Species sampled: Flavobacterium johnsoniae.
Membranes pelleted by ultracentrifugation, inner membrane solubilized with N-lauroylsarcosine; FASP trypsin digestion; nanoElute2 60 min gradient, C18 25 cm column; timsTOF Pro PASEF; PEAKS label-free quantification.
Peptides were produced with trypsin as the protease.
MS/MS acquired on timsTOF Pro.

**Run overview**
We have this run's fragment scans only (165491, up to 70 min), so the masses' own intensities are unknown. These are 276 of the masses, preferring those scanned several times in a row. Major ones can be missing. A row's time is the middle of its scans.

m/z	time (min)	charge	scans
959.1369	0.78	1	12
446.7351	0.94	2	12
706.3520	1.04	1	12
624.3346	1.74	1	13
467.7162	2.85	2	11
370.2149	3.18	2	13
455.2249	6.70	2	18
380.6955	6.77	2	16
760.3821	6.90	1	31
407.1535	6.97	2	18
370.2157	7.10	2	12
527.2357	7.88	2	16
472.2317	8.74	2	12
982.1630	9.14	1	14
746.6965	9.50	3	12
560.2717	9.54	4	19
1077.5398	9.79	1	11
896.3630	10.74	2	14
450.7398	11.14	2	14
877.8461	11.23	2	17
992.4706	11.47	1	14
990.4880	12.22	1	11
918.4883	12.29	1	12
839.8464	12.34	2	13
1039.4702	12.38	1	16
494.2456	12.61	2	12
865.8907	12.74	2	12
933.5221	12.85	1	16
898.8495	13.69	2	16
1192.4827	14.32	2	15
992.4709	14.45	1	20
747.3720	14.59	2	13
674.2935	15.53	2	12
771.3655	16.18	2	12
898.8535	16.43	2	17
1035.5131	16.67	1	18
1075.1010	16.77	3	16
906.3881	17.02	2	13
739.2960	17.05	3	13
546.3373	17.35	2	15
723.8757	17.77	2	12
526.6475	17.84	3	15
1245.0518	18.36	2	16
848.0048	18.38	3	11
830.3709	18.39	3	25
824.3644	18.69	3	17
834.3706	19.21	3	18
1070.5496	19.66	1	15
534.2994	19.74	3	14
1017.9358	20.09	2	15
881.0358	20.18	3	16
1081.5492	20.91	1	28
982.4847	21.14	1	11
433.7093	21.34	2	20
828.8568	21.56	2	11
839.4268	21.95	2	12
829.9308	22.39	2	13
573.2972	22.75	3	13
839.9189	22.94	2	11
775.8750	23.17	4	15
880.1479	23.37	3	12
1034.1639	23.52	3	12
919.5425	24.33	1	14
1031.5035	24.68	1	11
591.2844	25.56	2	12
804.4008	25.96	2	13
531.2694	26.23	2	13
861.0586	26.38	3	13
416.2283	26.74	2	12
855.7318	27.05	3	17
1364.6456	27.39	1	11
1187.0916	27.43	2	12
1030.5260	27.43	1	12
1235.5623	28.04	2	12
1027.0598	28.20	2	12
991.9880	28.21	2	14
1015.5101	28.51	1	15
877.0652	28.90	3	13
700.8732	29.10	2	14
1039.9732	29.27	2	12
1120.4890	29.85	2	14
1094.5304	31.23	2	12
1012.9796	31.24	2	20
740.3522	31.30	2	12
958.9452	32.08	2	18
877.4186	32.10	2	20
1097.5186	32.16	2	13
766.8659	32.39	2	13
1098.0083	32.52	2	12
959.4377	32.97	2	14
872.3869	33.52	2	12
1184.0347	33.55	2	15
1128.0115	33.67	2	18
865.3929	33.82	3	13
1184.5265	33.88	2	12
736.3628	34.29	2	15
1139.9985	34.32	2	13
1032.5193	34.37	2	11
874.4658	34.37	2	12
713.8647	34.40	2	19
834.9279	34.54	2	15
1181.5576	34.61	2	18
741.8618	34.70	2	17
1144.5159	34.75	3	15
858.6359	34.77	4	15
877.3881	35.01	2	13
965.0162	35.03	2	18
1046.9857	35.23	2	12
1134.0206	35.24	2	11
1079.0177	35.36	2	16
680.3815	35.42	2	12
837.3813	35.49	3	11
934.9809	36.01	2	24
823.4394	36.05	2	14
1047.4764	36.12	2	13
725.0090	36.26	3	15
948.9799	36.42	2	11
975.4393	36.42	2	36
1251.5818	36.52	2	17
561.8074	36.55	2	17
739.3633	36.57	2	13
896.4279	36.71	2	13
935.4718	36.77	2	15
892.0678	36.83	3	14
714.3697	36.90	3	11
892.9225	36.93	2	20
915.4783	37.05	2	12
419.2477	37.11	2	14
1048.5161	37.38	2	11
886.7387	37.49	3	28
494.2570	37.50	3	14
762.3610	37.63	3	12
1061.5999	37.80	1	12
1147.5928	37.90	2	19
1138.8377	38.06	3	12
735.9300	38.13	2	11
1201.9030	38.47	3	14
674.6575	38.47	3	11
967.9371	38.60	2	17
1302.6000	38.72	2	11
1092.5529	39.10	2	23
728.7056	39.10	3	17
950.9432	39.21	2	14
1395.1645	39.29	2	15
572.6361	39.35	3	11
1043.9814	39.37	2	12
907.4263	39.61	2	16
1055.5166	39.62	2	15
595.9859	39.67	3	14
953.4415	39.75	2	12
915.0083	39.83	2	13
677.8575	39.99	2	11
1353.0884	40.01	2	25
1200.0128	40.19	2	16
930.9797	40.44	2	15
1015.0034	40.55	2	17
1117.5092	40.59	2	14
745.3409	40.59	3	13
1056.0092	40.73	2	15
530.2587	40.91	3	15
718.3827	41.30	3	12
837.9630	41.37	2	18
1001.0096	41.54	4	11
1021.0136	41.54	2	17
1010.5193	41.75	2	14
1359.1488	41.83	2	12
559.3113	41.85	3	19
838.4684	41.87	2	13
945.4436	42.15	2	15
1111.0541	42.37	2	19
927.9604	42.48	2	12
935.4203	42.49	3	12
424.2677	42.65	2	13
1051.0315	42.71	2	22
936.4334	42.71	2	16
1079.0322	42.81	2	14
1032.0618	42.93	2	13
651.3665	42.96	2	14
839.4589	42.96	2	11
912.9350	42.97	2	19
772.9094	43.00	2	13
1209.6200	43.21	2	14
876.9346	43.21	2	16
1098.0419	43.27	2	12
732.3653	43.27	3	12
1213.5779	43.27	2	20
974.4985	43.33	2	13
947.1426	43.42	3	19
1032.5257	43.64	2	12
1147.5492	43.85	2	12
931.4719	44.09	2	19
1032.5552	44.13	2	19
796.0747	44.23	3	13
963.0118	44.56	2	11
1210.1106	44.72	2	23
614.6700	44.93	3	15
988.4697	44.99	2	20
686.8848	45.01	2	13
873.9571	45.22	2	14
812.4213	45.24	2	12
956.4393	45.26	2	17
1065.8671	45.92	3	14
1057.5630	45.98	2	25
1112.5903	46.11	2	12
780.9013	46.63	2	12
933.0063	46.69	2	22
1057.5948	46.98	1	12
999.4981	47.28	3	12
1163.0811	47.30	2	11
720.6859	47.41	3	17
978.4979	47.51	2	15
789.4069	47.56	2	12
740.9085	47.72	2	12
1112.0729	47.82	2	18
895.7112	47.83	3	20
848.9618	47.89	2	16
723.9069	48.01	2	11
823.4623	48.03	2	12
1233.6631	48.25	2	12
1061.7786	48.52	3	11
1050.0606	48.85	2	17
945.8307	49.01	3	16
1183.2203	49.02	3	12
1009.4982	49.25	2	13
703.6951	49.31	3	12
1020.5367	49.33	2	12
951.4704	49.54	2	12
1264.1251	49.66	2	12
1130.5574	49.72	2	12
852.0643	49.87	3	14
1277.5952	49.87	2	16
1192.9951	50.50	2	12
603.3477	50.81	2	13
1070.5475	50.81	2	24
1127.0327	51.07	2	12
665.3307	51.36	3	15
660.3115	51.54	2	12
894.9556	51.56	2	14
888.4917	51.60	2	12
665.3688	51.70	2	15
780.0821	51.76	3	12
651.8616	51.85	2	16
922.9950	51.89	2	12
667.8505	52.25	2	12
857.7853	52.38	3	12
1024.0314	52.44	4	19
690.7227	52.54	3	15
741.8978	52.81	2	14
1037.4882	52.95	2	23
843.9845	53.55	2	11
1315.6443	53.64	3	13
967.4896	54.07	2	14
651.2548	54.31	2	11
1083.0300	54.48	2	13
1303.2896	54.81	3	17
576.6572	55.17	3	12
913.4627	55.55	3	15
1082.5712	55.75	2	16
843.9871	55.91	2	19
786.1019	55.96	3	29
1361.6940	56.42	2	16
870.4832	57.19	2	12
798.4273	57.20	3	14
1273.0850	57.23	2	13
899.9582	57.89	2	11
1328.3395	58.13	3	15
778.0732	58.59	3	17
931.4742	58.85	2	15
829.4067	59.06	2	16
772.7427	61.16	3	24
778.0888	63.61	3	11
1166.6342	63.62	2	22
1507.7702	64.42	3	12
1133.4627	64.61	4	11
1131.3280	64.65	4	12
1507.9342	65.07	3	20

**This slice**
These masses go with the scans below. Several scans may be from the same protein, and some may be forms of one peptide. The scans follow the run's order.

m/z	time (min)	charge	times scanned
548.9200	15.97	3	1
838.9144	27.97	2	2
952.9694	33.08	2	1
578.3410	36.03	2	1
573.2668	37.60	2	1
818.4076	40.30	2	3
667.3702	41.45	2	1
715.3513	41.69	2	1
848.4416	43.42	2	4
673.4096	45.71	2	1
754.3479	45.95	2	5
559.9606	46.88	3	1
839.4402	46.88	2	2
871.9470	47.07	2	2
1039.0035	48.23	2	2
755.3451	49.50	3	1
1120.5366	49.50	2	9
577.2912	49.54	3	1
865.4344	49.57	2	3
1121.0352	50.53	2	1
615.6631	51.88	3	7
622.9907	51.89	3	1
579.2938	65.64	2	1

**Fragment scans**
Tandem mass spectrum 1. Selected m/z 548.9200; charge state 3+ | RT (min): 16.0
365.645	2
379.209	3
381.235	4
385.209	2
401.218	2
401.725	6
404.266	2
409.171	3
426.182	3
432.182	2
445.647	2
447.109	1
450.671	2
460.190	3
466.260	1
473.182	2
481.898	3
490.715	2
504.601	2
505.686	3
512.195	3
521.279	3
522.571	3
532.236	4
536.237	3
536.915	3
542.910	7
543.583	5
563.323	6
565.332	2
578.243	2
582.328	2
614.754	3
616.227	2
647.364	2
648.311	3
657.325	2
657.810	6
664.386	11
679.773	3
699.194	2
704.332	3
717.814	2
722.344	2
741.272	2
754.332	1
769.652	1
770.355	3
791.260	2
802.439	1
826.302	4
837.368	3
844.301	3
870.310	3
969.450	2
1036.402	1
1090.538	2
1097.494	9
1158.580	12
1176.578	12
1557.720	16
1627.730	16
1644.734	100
Plausible peptides:
  SDEHSNSSHTFQLR	fairly high
From: Peptidase M56, BlaR1 (Fjoh_3210, A5FEY9)
Peak identities: 563.323 y4 | 664.386 y5 | 401.218 y6(2+) | 1176.578 y10 | 657.325 y11(2+) | 1557.720 y13 | 844.301 b8 | 647.364 y5-NH3 | 1158.580 y10-H2O | 648.311 y11-H2O(2+) | 770.355 y13-H2O(2+) | 826.302 b8-H2O | 542.910 p-H2O(3+) | 1644.734 p

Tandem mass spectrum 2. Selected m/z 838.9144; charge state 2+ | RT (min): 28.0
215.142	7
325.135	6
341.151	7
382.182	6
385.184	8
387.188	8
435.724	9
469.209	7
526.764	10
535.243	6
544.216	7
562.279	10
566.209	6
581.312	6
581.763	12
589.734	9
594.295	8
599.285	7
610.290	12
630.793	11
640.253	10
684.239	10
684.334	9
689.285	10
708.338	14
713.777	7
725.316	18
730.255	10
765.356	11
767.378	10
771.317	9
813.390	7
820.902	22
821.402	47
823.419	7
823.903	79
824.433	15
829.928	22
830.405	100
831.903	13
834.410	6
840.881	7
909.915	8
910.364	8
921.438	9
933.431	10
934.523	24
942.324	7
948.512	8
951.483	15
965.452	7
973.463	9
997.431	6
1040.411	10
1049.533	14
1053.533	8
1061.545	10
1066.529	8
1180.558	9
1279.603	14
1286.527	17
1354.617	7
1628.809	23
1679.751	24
Plausible peptides: unknown

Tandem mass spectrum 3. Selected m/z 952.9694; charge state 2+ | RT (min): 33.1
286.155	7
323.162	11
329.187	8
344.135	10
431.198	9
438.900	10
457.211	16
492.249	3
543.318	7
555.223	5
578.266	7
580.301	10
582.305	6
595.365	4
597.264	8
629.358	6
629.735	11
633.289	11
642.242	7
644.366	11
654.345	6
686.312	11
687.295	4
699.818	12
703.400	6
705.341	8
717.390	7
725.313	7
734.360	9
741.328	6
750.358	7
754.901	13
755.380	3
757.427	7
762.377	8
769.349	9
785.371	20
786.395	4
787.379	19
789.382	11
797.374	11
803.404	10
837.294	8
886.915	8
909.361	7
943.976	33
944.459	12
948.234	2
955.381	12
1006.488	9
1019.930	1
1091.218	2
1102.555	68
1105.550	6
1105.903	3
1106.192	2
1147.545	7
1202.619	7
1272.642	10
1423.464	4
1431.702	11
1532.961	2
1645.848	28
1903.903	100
Plausible peptides:
  EMTIGTAVPSQEELNSAK	low
From: tRNA dimethylallyltransferase (miaA, A5FE96), if the peptide is right
Peak identities: 1102.555 y10 | 1272.642 y12 | 633.289 b6 | 803.404 b8 | 457.211 b4-H2O | 686.312 b7-H2O | 785.371 b8-H2O | 943.976 p-H2O(2+) | 944.459 p-NH3(2+)

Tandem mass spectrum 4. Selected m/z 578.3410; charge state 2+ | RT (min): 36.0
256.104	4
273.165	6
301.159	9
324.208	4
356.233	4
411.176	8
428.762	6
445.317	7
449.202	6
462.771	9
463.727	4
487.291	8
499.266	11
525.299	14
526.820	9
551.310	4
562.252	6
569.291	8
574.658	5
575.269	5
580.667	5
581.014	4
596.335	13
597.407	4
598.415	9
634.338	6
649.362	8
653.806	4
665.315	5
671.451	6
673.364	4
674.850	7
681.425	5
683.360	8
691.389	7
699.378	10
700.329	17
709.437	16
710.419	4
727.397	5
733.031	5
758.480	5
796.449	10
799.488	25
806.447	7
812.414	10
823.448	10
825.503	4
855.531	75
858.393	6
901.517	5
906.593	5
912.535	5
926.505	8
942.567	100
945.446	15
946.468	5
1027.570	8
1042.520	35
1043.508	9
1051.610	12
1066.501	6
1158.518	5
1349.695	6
Plausible peptides:
  NVSPSNIIALK	fairly high
From: Peptidase M56, BlaR1 (Fjoh_3210, A5FEY9)
Peak identities: 671.451 y6 | 758.480 y7 | 855.531 y8 | 942.567 y9 | 462.771 y9-H2O(2+) | 525.299 PSNII internal

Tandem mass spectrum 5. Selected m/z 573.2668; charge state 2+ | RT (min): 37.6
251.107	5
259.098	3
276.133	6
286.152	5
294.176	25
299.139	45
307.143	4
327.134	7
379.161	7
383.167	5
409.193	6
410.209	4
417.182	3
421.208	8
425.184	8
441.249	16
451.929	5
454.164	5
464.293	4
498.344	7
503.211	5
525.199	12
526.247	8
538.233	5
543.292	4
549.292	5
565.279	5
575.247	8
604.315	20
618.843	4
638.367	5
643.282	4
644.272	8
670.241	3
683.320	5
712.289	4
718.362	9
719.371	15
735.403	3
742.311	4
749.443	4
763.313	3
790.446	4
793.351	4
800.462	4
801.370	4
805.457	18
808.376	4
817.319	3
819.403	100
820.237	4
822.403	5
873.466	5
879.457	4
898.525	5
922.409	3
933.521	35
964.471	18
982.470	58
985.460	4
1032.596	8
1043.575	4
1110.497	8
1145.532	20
Plausible peptides:
  YYTNYFFK	high
From: Porin (Fjoh_1926, A5FIK3)
Peak identities: 294.176 y2 | 441.249 y3 | 604.315 y4 | 718.362 y5 | 819.403 y6 | 410.209 y6(2+) | 982.470 y7 | 327.134 b2 | 964.471 y7-H2O | 525.199 b4-NH3 | 299.139 a2 | 1145.532 p | 379.161 YTN internal | 425.184 NYF internal

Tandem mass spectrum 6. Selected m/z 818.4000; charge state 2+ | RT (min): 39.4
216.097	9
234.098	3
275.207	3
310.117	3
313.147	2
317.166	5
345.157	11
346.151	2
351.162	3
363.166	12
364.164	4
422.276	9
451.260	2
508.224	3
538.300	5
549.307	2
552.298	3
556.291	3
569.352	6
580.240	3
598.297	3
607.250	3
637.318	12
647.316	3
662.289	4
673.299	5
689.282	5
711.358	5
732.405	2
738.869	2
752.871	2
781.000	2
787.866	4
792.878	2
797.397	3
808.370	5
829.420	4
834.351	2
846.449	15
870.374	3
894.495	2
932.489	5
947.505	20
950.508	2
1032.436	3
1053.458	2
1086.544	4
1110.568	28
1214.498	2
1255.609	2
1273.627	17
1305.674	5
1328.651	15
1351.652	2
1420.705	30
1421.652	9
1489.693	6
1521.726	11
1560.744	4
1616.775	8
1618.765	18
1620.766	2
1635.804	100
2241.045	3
Plausible peptides:
  NTFYYTNYFFKK	high
From: Porin (Fjoh_1926, A5FIK3)
Peak identities: 275.207 y2 | 422.276 y3 | 569.352 y4 | 732.405 y5 | 846.449 y6 | 947.505 y7 | 1110.568 y8 | 1273.627 y9 | 637.318 y9(2+) | 1420.705 y10 | 1521.726 y11 | 216.097 b2 | 363.166 b3 | 689.282 b5 | 1214.498 b9 | 1489.693 b11 | 829.420 y6-NH3 | 1255.609 y9-H2O | 752.871 y11-NH3(2+) | 345.157 b3-H2O | 508.224 b4-H2O

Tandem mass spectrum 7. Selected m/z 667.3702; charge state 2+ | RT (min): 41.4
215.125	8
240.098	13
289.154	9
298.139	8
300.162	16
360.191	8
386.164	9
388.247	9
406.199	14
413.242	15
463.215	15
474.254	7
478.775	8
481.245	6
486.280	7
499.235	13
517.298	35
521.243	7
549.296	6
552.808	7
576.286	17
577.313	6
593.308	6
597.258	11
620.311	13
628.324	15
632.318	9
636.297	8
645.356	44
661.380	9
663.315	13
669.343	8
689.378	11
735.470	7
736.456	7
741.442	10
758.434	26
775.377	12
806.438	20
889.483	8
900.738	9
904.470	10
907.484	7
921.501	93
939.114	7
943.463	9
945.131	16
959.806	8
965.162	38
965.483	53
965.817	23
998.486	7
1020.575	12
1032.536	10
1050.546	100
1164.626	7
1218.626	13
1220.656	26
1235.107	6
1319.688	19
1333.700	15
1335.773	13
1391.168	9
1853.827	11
Plausible peptides:
  LGIEYLQEQLK	high
From: tRNA dimethylallyltransferase (miaA, A5FE96)
Peak identities: 517.298 y4 | 645.356 y5 | 758.434 y6 | 921.501 y7 | 1050.546 y8 | 1220.656 y10 | 413.242 b4 | 689.378 b6 | 628.324 y5-NH3 | 904.470 y7-NH3 | 1032.536 y8-H2O | 386.164 QEQ internal | 406.199 IEY internal | 463.215 GIEY internal

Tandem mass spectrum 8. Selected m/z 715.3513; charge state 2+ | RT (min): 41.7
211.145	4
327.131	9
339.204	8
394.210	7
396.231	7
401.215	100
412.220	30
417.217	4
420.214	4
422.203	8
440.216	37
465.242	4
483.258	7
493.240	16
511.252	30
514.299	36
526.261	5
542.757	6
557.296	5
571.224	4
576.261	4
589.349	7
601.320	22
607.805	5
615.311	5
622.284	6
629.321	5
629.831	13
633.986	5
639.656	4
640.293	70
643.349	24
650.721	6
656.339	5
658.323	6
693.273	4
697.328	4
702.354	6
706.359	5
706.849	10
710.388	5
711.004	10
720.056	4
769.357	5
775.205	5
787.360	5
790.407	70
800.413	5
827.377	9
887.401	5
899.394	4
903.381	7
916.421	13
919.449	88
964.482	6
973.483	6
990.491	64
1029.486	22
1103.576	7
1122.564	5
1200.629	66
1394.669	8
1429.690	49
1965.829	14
Plausible peptides:
  DGGPIAEFEIPER	high
From: DUF3037 domain-containing protein (SAMN05444388_105311, A0A1M5PBC6)
Peak identities: 401.215 y3 | 514.299 y4 | 643.349 y5 | 790.407 y6 | 919.449 y7 | 990.491 y8 | 1103.576 y9 | 1200.629 y10 | 629.321 y11(2+) | 327.131 b4 | 440.216 b5 | 511.252 b6 | 640.293 b7 | 787.360 b8 | 916.421 b9 | 1029.486 b10 | 422.203 b5-H2O | 493.240 b6-H2O | 622.284 b7-H2O | 769.357 b8-H2O | 412.220 a5 | 483.258 a6 | 706.359 p-H2O(2+) | 706.849 p-NH3(2+) | 1429.690 p | 211.145 PI internal | 339.204 GPIA internal

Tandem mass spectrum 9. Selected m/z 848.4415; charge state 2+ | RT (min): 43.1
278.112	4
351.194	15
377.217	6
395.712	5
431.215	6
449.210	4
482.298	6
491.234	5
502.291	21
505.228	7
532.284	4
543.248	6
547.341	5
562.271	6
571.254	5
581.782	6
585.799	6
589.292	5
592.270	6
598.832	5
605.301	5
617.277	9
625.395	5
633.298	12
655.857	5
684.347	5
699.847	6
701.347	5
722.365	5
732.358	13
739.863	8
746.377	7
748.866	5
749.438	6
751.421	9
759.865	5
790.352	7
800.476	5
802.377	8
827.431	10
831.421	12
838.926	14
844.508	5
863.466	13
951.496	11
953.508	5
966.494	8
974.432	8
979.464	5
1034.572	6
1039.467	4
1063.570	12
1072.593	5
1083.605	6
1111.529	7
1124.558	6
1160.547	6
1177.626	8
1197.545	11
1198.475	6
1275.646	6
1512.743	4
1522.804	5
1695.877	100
Plausible peptides:
  ALGYNNLSNGDLIGFK	fairly high
From: Peptidase M56, BlaR1 (Fjoh_3210, A5FEY9)
Peak identities: 863.466 y8 | 1063.570 y10 | 532.284 y10(2+) | 1177.626 y11 | 633.298 b6 | 746.377 b7 | 605.301 a6

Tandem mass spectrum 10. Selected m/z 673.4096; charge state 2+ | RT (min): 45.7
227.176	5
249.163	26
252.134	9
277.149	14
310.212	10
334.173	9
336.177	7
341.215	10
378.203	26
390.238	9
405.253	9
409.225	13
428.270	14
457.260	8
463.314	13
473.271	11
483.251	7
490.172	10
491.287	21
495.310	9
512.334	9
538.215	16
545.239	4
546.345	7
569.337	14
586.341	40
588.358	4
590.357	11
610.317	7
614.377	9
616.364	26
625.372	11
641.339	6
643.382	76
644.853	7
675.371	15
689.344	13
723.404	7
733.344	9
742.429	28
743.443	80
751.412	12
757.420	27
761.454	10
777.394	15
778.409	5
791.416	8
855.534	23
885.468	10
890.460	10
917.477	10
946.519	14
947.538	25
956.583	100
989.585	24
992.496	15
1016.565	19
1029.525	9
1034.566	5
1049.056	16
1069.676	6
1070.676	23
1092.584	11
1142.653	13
Plausible peptides:
  YLITIVGPTAIGK	fairly high
From: tRNA dimethylallyltransferase (miaA, A5FE96)
Peak identities: 643.382 y7 | 855.534 y9 | 428.270 y9(2+) | 956.583 y10 | 1069.676 y11 | 390.238 b3 | 491.287 b4 | 569.337 y6-NH3 | 625.372 y7-H2O | 473.271 b4-H2O | 249.163 a2

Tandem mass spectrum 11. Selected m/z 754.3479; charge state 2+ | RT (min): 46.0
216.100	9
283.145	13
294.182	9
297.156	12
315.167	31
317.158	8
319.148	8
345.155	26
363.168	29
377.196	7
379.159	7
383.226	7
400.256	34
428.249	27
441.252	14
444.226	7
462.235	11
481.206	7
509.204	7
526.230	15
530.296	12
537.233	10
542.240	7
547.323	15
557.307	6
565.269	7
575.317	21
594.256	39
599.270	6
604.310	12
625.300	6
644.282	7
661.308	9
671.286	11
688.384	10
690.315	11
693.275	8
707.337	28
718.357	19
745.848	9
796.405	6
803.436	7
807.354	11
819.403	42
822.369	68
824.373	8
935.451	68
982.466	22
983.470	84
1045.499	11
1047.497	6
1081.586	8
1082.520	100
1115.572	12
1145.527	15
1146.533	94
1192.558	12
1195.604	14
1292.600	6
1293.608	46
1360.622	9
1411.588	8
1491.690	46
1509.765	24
Against scan 6, this peptide measures about 128.10 Da lighter. The peaks in common include that scan's b2 and b3. Shifted by that mass: that scan's y4 to 441.252 (y3 here), y5 to 604.310 (y4 here), y6 to 718.357 (y5 here), y7 to 819.403 (y6 here), y8 to 982.466 (y7 here).
Plausible peptides:
  NTFYYTNYFFK	high
From: Porin (Fjoh_1926, A5FIK3)
Peak identities: 294.182 y2 | 441.252 y3 | 604.310 y4 | 718.357 y5 | 819.403 y6 | 982.466 y7 | 1145.527 y8 | 1292.600 y9 | 216.100 b2 | 363.168 b3 | 526.230 b4 | 345.155 b3-H2O | 509.204 b4-NH3 | 671.286 b5-H2O

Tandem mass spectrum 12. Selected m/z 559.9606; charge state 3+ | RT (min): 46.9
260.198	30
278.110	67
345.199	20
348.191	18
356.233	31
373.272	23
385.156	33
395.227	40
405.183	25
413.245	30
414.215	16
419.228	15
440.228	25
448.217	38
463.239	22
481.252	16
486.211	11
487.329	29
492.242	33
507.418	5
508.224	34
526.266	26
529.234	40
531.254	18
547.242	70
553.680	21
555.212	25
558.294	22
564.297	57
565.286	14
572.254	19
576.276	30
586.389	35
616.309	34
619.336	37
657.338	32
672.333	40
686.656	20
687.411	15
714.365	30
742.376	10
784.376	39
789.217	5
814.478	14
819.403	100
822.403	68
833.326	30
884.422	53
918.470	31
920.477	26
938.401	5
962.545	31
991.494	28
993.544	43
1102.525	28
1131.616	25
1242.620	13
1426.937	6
Plausible peptides:
  ALYAQGGVVFNYFTK	high
From: Porin (Fjoh_1926, A5FIK3)
Peak identities: 395.227 y3 | 558.294 y4 | 672.333 y5 | 819.403 y6 | 918.470 y7 | 348.191 b3 | 419.228 b4 | 1242.620 y11-NH3

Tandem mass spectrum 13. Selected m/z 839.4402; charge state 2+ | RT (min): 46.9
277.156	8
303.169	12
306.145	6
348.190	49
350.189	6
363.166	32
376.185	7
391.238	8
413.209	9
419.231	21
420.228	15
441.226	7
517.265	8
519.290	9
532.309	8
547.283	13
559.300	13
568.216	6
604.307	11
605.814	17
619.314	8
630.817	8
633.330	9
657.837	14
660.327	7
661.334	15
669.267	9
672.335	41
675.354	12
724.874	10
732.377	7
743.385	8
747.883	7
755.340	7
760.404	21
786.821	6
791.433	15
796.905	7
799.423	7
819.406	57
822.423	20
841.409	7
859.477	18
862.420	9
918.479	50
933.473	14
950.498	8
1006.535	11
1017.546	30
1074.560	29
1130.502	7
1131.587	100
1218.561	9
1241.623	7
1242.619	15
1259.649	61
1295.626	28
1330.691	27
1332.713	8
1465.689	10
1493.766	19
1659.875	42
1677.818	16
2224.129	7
Same neutral mass as scan 12, in a different charge state and at about the same time. The peaks in common include that scan's b3, b4, y5, y6 and y7.
Plausible peptides:
  ALYAQGGVVFNYFTK	high
From: Porin (Fjoh_1926, A5FIK3)
Peak identities: 672.335 y5 | 819.406 y6 | 918.479 y7 | 1017.546 y8 | 1074.560 y9 | 1131.587 y10 | 1259.649 y11 | 1330.691 y12 | 1493.766 y13 | 348.190 b3 | 419.231 b4 | 547.283 b5 | 604.307 b6 | 661.334 b7 | 760.404 b8 | 859.477 b9 | 1006.535 b10 | 1241.623 y11-H2O | 1242.619 y11-NH3 | 743.385 b8-NH3 | 391.238 a4 | 277.156 LY internal | 363.166 YAQ internal

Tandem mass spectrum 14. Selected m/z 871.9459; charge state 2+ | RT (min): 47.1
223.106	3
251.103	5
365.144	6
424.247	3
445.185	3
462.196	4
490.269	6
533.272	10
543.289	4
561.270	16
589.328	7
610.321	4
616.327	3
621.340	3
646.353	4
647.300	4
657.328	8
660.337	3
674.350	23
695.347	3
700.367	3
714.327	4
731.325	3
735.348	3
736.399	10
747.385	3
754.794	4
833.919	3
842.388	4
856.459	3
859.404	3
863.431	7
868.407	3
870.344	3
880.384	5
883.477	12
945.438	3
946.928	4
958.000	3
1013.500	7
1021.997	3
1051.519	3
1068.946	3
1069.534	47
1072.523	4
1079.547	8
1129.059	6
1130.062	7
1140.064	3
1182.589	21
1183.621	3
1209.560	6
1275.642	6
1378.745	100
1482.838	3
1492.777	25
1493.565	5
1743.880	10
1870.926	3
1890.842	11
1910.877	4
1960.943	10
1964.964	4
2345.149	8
Plausible peptides:
  SYNPVIGEFFVQNTK	high
From: Porin (Fjoh_1926, A5FIK3)
Peak identities: 490.269 y4 | 589.328 y5 | 736.399 y6 | 883.477 y7 | 1069.534 y9 | 1378.745 y12 | 1492.777 y13 | 251.103 b2 | 365.144 b3 | 462.196 b4 | 561.270 b5 | 674.350 b6 | 1051.519 y9-H2O | 657.328 b6-NH3 | 842.388 b8-H2O | 223.106 a2 | 533.272 a5 | 646.353 a6 | 863.431 p-NH3(2+)

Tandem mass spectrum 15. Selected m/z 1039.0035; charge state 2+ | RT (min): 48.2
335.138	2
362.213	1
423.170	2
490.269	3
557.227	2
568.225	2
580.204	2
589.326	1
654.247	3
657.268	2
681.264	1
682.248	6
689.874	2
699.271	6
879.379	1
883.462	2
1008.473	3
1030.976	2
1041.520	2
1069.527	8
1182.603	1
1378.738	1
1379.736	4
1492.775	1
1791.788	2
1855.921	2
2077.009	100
Relative to scan 14, the neutral mass is about 334.12 Da heavier. The peaks in common include scan 14's y4, y5, y7, y9, y12 and y13. Shifted by that mass: that scan's b3 to 699.271 (b6 here), b6 to 1008.473 (b9 here).
Plausible peptides:
  YGNSYNPVIGEFFVQNTK	fairly high
From: Porin (Fjoh_1926, A5FIK3)
Peak identities: 490.269 y4 | 589.326 y5 | 883.462 y7 | 1069.527 y9 | 1182.603 y10 | 1378.738 y12 | 689.874 y12(2+) | 1492.775 y13 | 335.138 b3 | 699.271 b6 | 1008.473 b9 | 681.264 b6-H2O | 682.248 b6-NH3 | 2077.009 p

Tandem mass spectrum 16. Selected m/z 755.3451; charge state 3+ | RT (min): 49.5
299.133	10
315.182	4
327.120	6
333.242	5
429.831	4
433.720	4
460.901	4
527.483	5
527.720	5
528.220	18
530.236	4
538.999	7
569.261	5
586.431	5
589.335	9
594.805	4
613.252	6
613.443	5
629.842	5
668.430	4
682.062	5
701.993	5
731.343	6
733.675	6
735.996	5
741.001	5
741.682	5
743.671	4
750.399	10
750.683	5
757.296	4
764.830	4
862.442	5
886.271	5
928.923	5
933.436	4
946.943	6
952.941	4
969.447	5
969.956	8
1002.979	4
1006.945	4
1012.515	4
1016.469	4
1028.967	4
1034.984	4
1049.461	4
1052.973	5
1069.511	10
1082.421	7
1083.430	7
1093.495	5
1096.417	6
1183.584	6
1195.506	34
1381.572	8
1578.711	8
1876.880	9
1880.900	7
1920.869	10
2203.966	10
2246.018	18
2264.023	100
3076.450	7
Plausible peptides: unassigned

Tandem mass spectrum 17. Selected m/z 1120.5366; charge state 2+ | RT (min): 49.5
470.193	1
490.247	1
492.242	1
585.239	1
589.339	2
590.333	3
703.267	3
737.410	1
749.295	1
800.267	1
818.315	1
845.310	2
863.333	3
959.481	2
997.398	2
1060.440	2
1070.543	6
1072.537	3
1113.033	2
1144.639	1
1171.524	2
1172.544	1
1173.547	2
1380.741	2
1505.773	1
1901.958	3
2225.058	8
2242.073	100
Plausible peptides:
  YYGNSYNPVIGEFFVQNTK	low
From: Porin (Fjoh_1926, A5FIK3), if the peptide is right
Peak identities: 589.339 y5 | 585.239 b5 | 1171.524 b10 | 845.310 b7-NH3

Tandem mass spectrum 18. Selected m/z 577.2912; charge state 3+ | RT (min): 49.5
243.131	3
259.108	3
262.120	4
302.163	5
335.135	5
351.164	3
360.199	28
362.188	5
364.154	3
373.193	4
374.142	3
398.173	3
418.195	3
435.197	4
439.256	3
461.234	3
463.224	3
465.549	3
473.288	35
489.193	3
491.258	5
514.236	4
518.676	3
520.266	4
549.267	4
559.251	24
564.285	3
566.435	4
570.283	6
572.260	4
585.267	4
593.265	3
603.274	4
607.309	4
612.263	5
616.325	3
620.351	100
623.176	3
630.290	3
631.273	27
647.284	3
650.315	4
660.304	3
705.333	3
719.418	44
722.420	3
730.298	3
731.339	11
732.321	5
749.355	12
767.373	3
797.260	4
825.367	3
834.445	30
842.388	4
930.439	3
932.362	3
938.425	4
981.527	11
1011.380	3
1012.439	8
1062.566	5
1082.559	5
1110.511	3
Plausible peptides:
  EIGNYATFDVFINAR	high
From: Porin (Fjoh_1926, A5FIK3)
Peak identities: 360.199 y3 | 473.288 y4 | 620.351 y5 | 719.418 y6 | 834.445 y7 | 981.527 y8 | 491.258 y8(2+) | 1082.559 y9 | 243.131 b2 | 749.355 b7 | 1110.511 b10 | 302.163 y5-NH3(2+) | 650.315 y11-NH3(2+) | 559.251 b5-H2O | 630.290 b6-H2O | 631.273 b6-NH3 | 731.339 b7-H2O | 732.321 b7-NH3 | 335.135 GNY internal

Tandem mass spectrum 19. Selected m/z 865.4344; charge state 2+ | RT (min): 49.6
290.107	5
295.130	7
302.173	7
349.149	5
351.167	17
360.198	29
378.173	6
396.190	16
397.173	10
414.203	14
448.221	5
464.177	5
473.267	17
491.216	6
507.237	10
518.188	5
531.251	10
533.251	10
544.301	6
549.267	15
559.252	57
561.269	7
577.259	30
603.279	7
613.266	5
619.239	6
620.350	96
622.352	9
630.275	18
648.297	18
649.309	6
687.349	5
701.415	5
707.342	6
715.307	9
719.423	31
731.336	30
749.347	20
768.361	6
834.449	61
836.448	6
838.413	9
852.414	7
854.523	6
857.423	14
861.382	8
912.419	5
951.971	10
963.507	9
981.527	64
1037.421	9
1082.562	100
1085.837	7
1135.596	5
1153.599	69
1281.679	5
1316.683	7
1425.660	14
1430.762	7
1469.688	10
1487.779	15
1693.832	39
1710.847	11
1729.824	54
The same neutral mass as scan 18, in a different charge state and at about the same time. Shared peaks include scan 18's b7, y3, y5, y6, y7, y8 and y9.
Plausible peptides:
  EIGNYATFDVFINAR	high
From: Porin (Fjoh_1926, A5FIK3)
Peak identities: 360.198 y3 | 620.350 y5 | 719.423 y6 | 834.449 y7 | 981.527 y8 | 1082.562 y9 | 1153.599 y10 | 1316.683 y11 | 414.203 b4 | 577.259 b5 | 648.297 b6 | 749.347 b7 | 963.507 y8-H2O | 1135.596 y10-H2O | 707.342 y12-NH3(2+) | 396.190 b4-H2O | 397.173 b4-NH3 | 559.252 b5-H2O | 731.336 b7-H2O | 549.267 a5 | 349.149 NYA internal | 448.221 IGNY internal

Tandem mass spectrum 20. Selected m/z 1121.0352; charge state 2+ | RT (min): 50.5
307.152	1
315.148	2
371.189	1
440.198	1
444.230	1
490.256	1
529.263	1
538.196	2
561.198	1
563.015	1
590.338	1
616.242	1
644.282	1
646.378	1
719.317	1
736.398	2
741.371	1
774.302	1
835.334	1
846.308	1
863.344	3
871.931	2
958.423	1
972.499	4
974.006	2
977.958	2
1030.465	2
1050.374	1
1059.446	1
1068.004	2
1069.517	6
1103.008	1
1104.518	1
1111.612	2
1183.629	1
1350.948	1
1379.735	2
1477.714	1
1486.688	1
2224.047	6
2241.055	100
Plausible peptides:
  YYGN(+0.98)SYNPVIGEFFVQNTK	low
  YYGNSYNPVIGEFFVQNTK as its M+1 isotope	very low
From: Porin (Fjoh_1926, A5FIK3), if the peptide is right
Peak identities for the leading candidate: 490.256 y4 | 736.398 y6 | 1069.517 y9 | 871.931 y15(2+)

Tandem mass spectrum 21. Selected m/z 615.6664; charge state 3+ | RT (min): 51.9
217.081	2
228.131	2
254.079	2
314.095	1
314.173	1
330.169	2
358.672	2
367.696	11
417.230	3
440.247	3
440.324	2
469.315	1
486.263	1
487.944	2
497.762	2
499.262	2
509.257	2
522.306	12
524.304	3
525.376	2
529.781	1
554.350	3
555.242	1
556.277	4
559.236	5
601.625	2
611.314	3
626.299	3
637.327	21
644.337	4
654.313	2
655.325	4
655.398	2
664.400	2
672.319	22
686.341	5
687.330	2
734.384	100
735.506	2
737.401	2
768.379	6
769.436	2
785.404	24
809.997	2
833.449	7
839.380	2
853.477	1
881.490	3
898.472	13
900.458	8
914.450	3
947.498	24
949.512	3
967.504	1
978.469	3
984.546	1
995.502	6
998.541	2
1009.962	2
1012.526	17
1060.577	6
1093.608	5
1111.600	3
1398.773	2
Plausible peptides:
  VDQSELILNVPDFVTR	high
From: Porin (Fjoh_1926, A5FIK3)
Peak identities: 522.306 y4 | 637.327 y5 | 734.384 y6 | 367.696 y6(2+) | 833.449 y7 | 417.230 y7(2+) | 947.498 y8 | 1060.577 y9 | 559.236 b5 | 672.319 b6 | 785.404 b7 | 1012.526 b9 | 1111.600 b10 | 1398.773 y12-NH3 | 654.313 b6-H2O | 768.379 b7-NH3 | 995.502 b9-NH3 | 217.081 SE internal

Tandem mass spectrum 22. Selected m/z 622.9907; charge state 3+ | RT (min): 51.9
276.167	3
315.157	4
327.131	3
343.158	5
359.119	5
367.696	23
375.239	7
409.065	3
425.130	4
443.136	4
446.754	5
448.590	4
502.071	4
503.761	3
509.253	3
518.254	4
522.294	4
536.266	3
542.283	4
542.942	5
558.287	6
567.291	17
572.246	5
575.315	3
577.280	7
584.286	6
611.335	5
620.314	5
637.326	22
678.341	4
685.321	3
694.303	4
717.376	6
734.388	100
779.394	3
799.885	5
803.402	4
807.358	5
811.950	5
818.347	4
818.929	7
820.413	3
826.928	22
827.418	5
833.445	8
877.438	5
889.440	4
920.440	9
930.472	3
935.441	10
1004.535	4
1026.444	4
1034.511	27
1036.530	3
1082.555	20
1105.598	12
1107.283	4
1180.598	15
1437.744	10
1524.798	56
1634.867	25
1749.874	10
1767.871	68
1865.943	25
Compared with scan 21, this peptide measures about 21.97 Da heavier. Recurring here: that scan's y4, y5, y6, y6(2+) and y7. Shifted by that mass: that scan's b6 to 694.303, b9 to 1034.511.
Plausible peptides:
  VDQSELILNVPDFVTR + a sodium ion in place of a proton (+21.982 Da) (site open)	fairly high
From: Porin (Fjoh_1926, A5FIK3)
Peak identities: 276.167 y2 | 375.239 y3 | 522.294 y4 | 637.326 y5 | 734.388 y6 | 367.696 y6(2+) | 833.445 y7 | 1437.744 y12 | 1524.798 y13 | 826.928 y14(2+) | 1767.871 y15 | 343.158 b3 | 694.303 b6 | 1034.511 b9 | 620.314 y5-NH3 | 930.472 y8-NH3 | 1634.867 y14-H2O | 1749.874 y15-H2O

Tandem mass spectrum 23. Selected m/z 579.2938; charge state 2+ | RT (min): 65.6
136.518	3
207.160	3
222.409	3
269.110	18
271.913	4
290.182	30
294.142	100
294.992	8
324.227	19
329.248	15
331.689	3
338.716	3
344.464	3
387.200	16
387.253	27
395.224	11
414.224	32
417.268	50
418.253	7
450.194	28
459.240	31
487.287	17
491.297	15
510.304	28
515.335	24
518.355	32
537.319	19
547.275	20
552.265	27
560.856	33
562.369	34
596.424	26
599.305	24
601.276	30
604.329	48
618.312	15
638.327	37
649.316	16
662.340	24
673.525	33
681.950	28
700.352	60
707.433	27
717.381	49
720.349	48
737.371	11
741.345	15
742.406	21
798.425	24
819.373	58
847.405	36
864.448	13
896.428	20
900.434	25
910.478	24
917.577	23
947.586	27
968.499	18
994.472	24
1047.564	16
Plausible peptides:
  FGLVWNFFQ	fairly high
From: Porin (Fjoh_1926, A5FIK3)
Peak identities: 294.142 y2 | 741.345 y5 | 717.381 b6 | 864.448 b7 | 700.352 b6-NH3 | 847.405 b7-NH3 | 994.472 b8-NH3 | 290.182 a3

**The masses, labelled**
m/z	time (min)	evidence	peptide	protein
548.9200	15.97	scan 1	SDEHSNSSHTFQLR	Peptidase M56, BlaR1 (A5FEY9)
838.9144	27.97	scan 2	no label	-
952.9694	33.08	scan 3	EMTIGTAVPSQEELNSAK (uncertain)	miaA, if the peptide is right
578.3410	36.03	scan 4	NVSPSNIIALK	Peptidase M56, BlaR1 (A5FEY9)
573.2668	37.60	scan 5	YYTNYFFK	Porin (A5FIK3)
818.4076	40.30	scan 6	NTFYYTNYFFKK	Porin (A5FIK3)
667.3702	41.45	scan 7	LGIEYLQEQLK	miaA
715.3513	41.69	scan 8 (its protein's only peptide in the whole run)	DGGPIAEFEIPER	DUF3037 domain-containing protein (A0A1M5PBC6) (rests on one peptide)
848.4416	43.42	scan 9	ALGYNNLSNGDLIGFK	Peptidase M56, BlaR1 (A5FEY9)
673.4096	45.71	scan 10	YLITIVGPTAIGK	miaA
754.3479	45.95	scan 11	NTFYYTNYFFK	Porin (A5FIK3)
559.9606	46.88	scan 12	ALYAQGGVVFNYFTK	Porin (A5FIK3)
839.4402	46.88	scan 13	ALYAQGGVVFNYFTK	Porin (A5FIK3)
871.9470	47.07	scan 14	SYNPVIGEFFVQNTK	Porin (A5FIK3)
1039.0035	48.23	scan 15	YGNSYNPVIGEFFVQNTK	Porin (A5FIK3)
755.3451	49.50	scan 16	no label	-
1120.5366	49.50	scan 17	YYGNSYNPVIGEFFVQNTK (uncertain)	Porin (A5FIK3), if the peptide is right
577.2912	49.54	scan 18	EIGNYATFDVFINAR	Porin (A5FIK3)
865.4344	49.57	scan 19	EIGNYATFDVFINAR	Porin (A5FIK3)
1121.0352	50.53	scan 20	YYGN(+0.98)SYNPVIGEFFVQNTK (only a guess)	Porin (A5FIK3), if the peptide is right
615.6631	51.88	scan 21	VDQSELILNVPDFVTR	Porin (A5FIK3)
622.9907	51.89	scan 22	VDQSELILNVPDFVTR and a sodium ion in place of a proton (+21.982 Da), position not fixed by the fragments	Porin (A5FIK3)
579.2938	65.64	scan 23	FGLVWNFFQ	Porin (A5FIK3)

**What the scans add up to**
- Scans 1, 4 and 9: 3 peptides of Peptidase M56, BlaR1 (Fjoh_3210, A5FEY9). These scans cover residues 345-358, 499-509 and 565-580 of its 672 residues.
- Scans 5, 6, 11, 12, 13, 14, 15, 18, 19, 21, 22 and 23: 9 peptides of Porin (Fjoh_1926, A5FIK3). These scans cover residues 536-578, 580-612 and 649-657 of its 657 residues. Scans 17 and 20 may belong here too.
- Scans 7 and 10: 2 peptides of tRNA dimethylallyltransferase (miaA, A5FE96). These scans cover residues 3-15 and 132-142 of its 309 residues. Scan 3 may belong here too.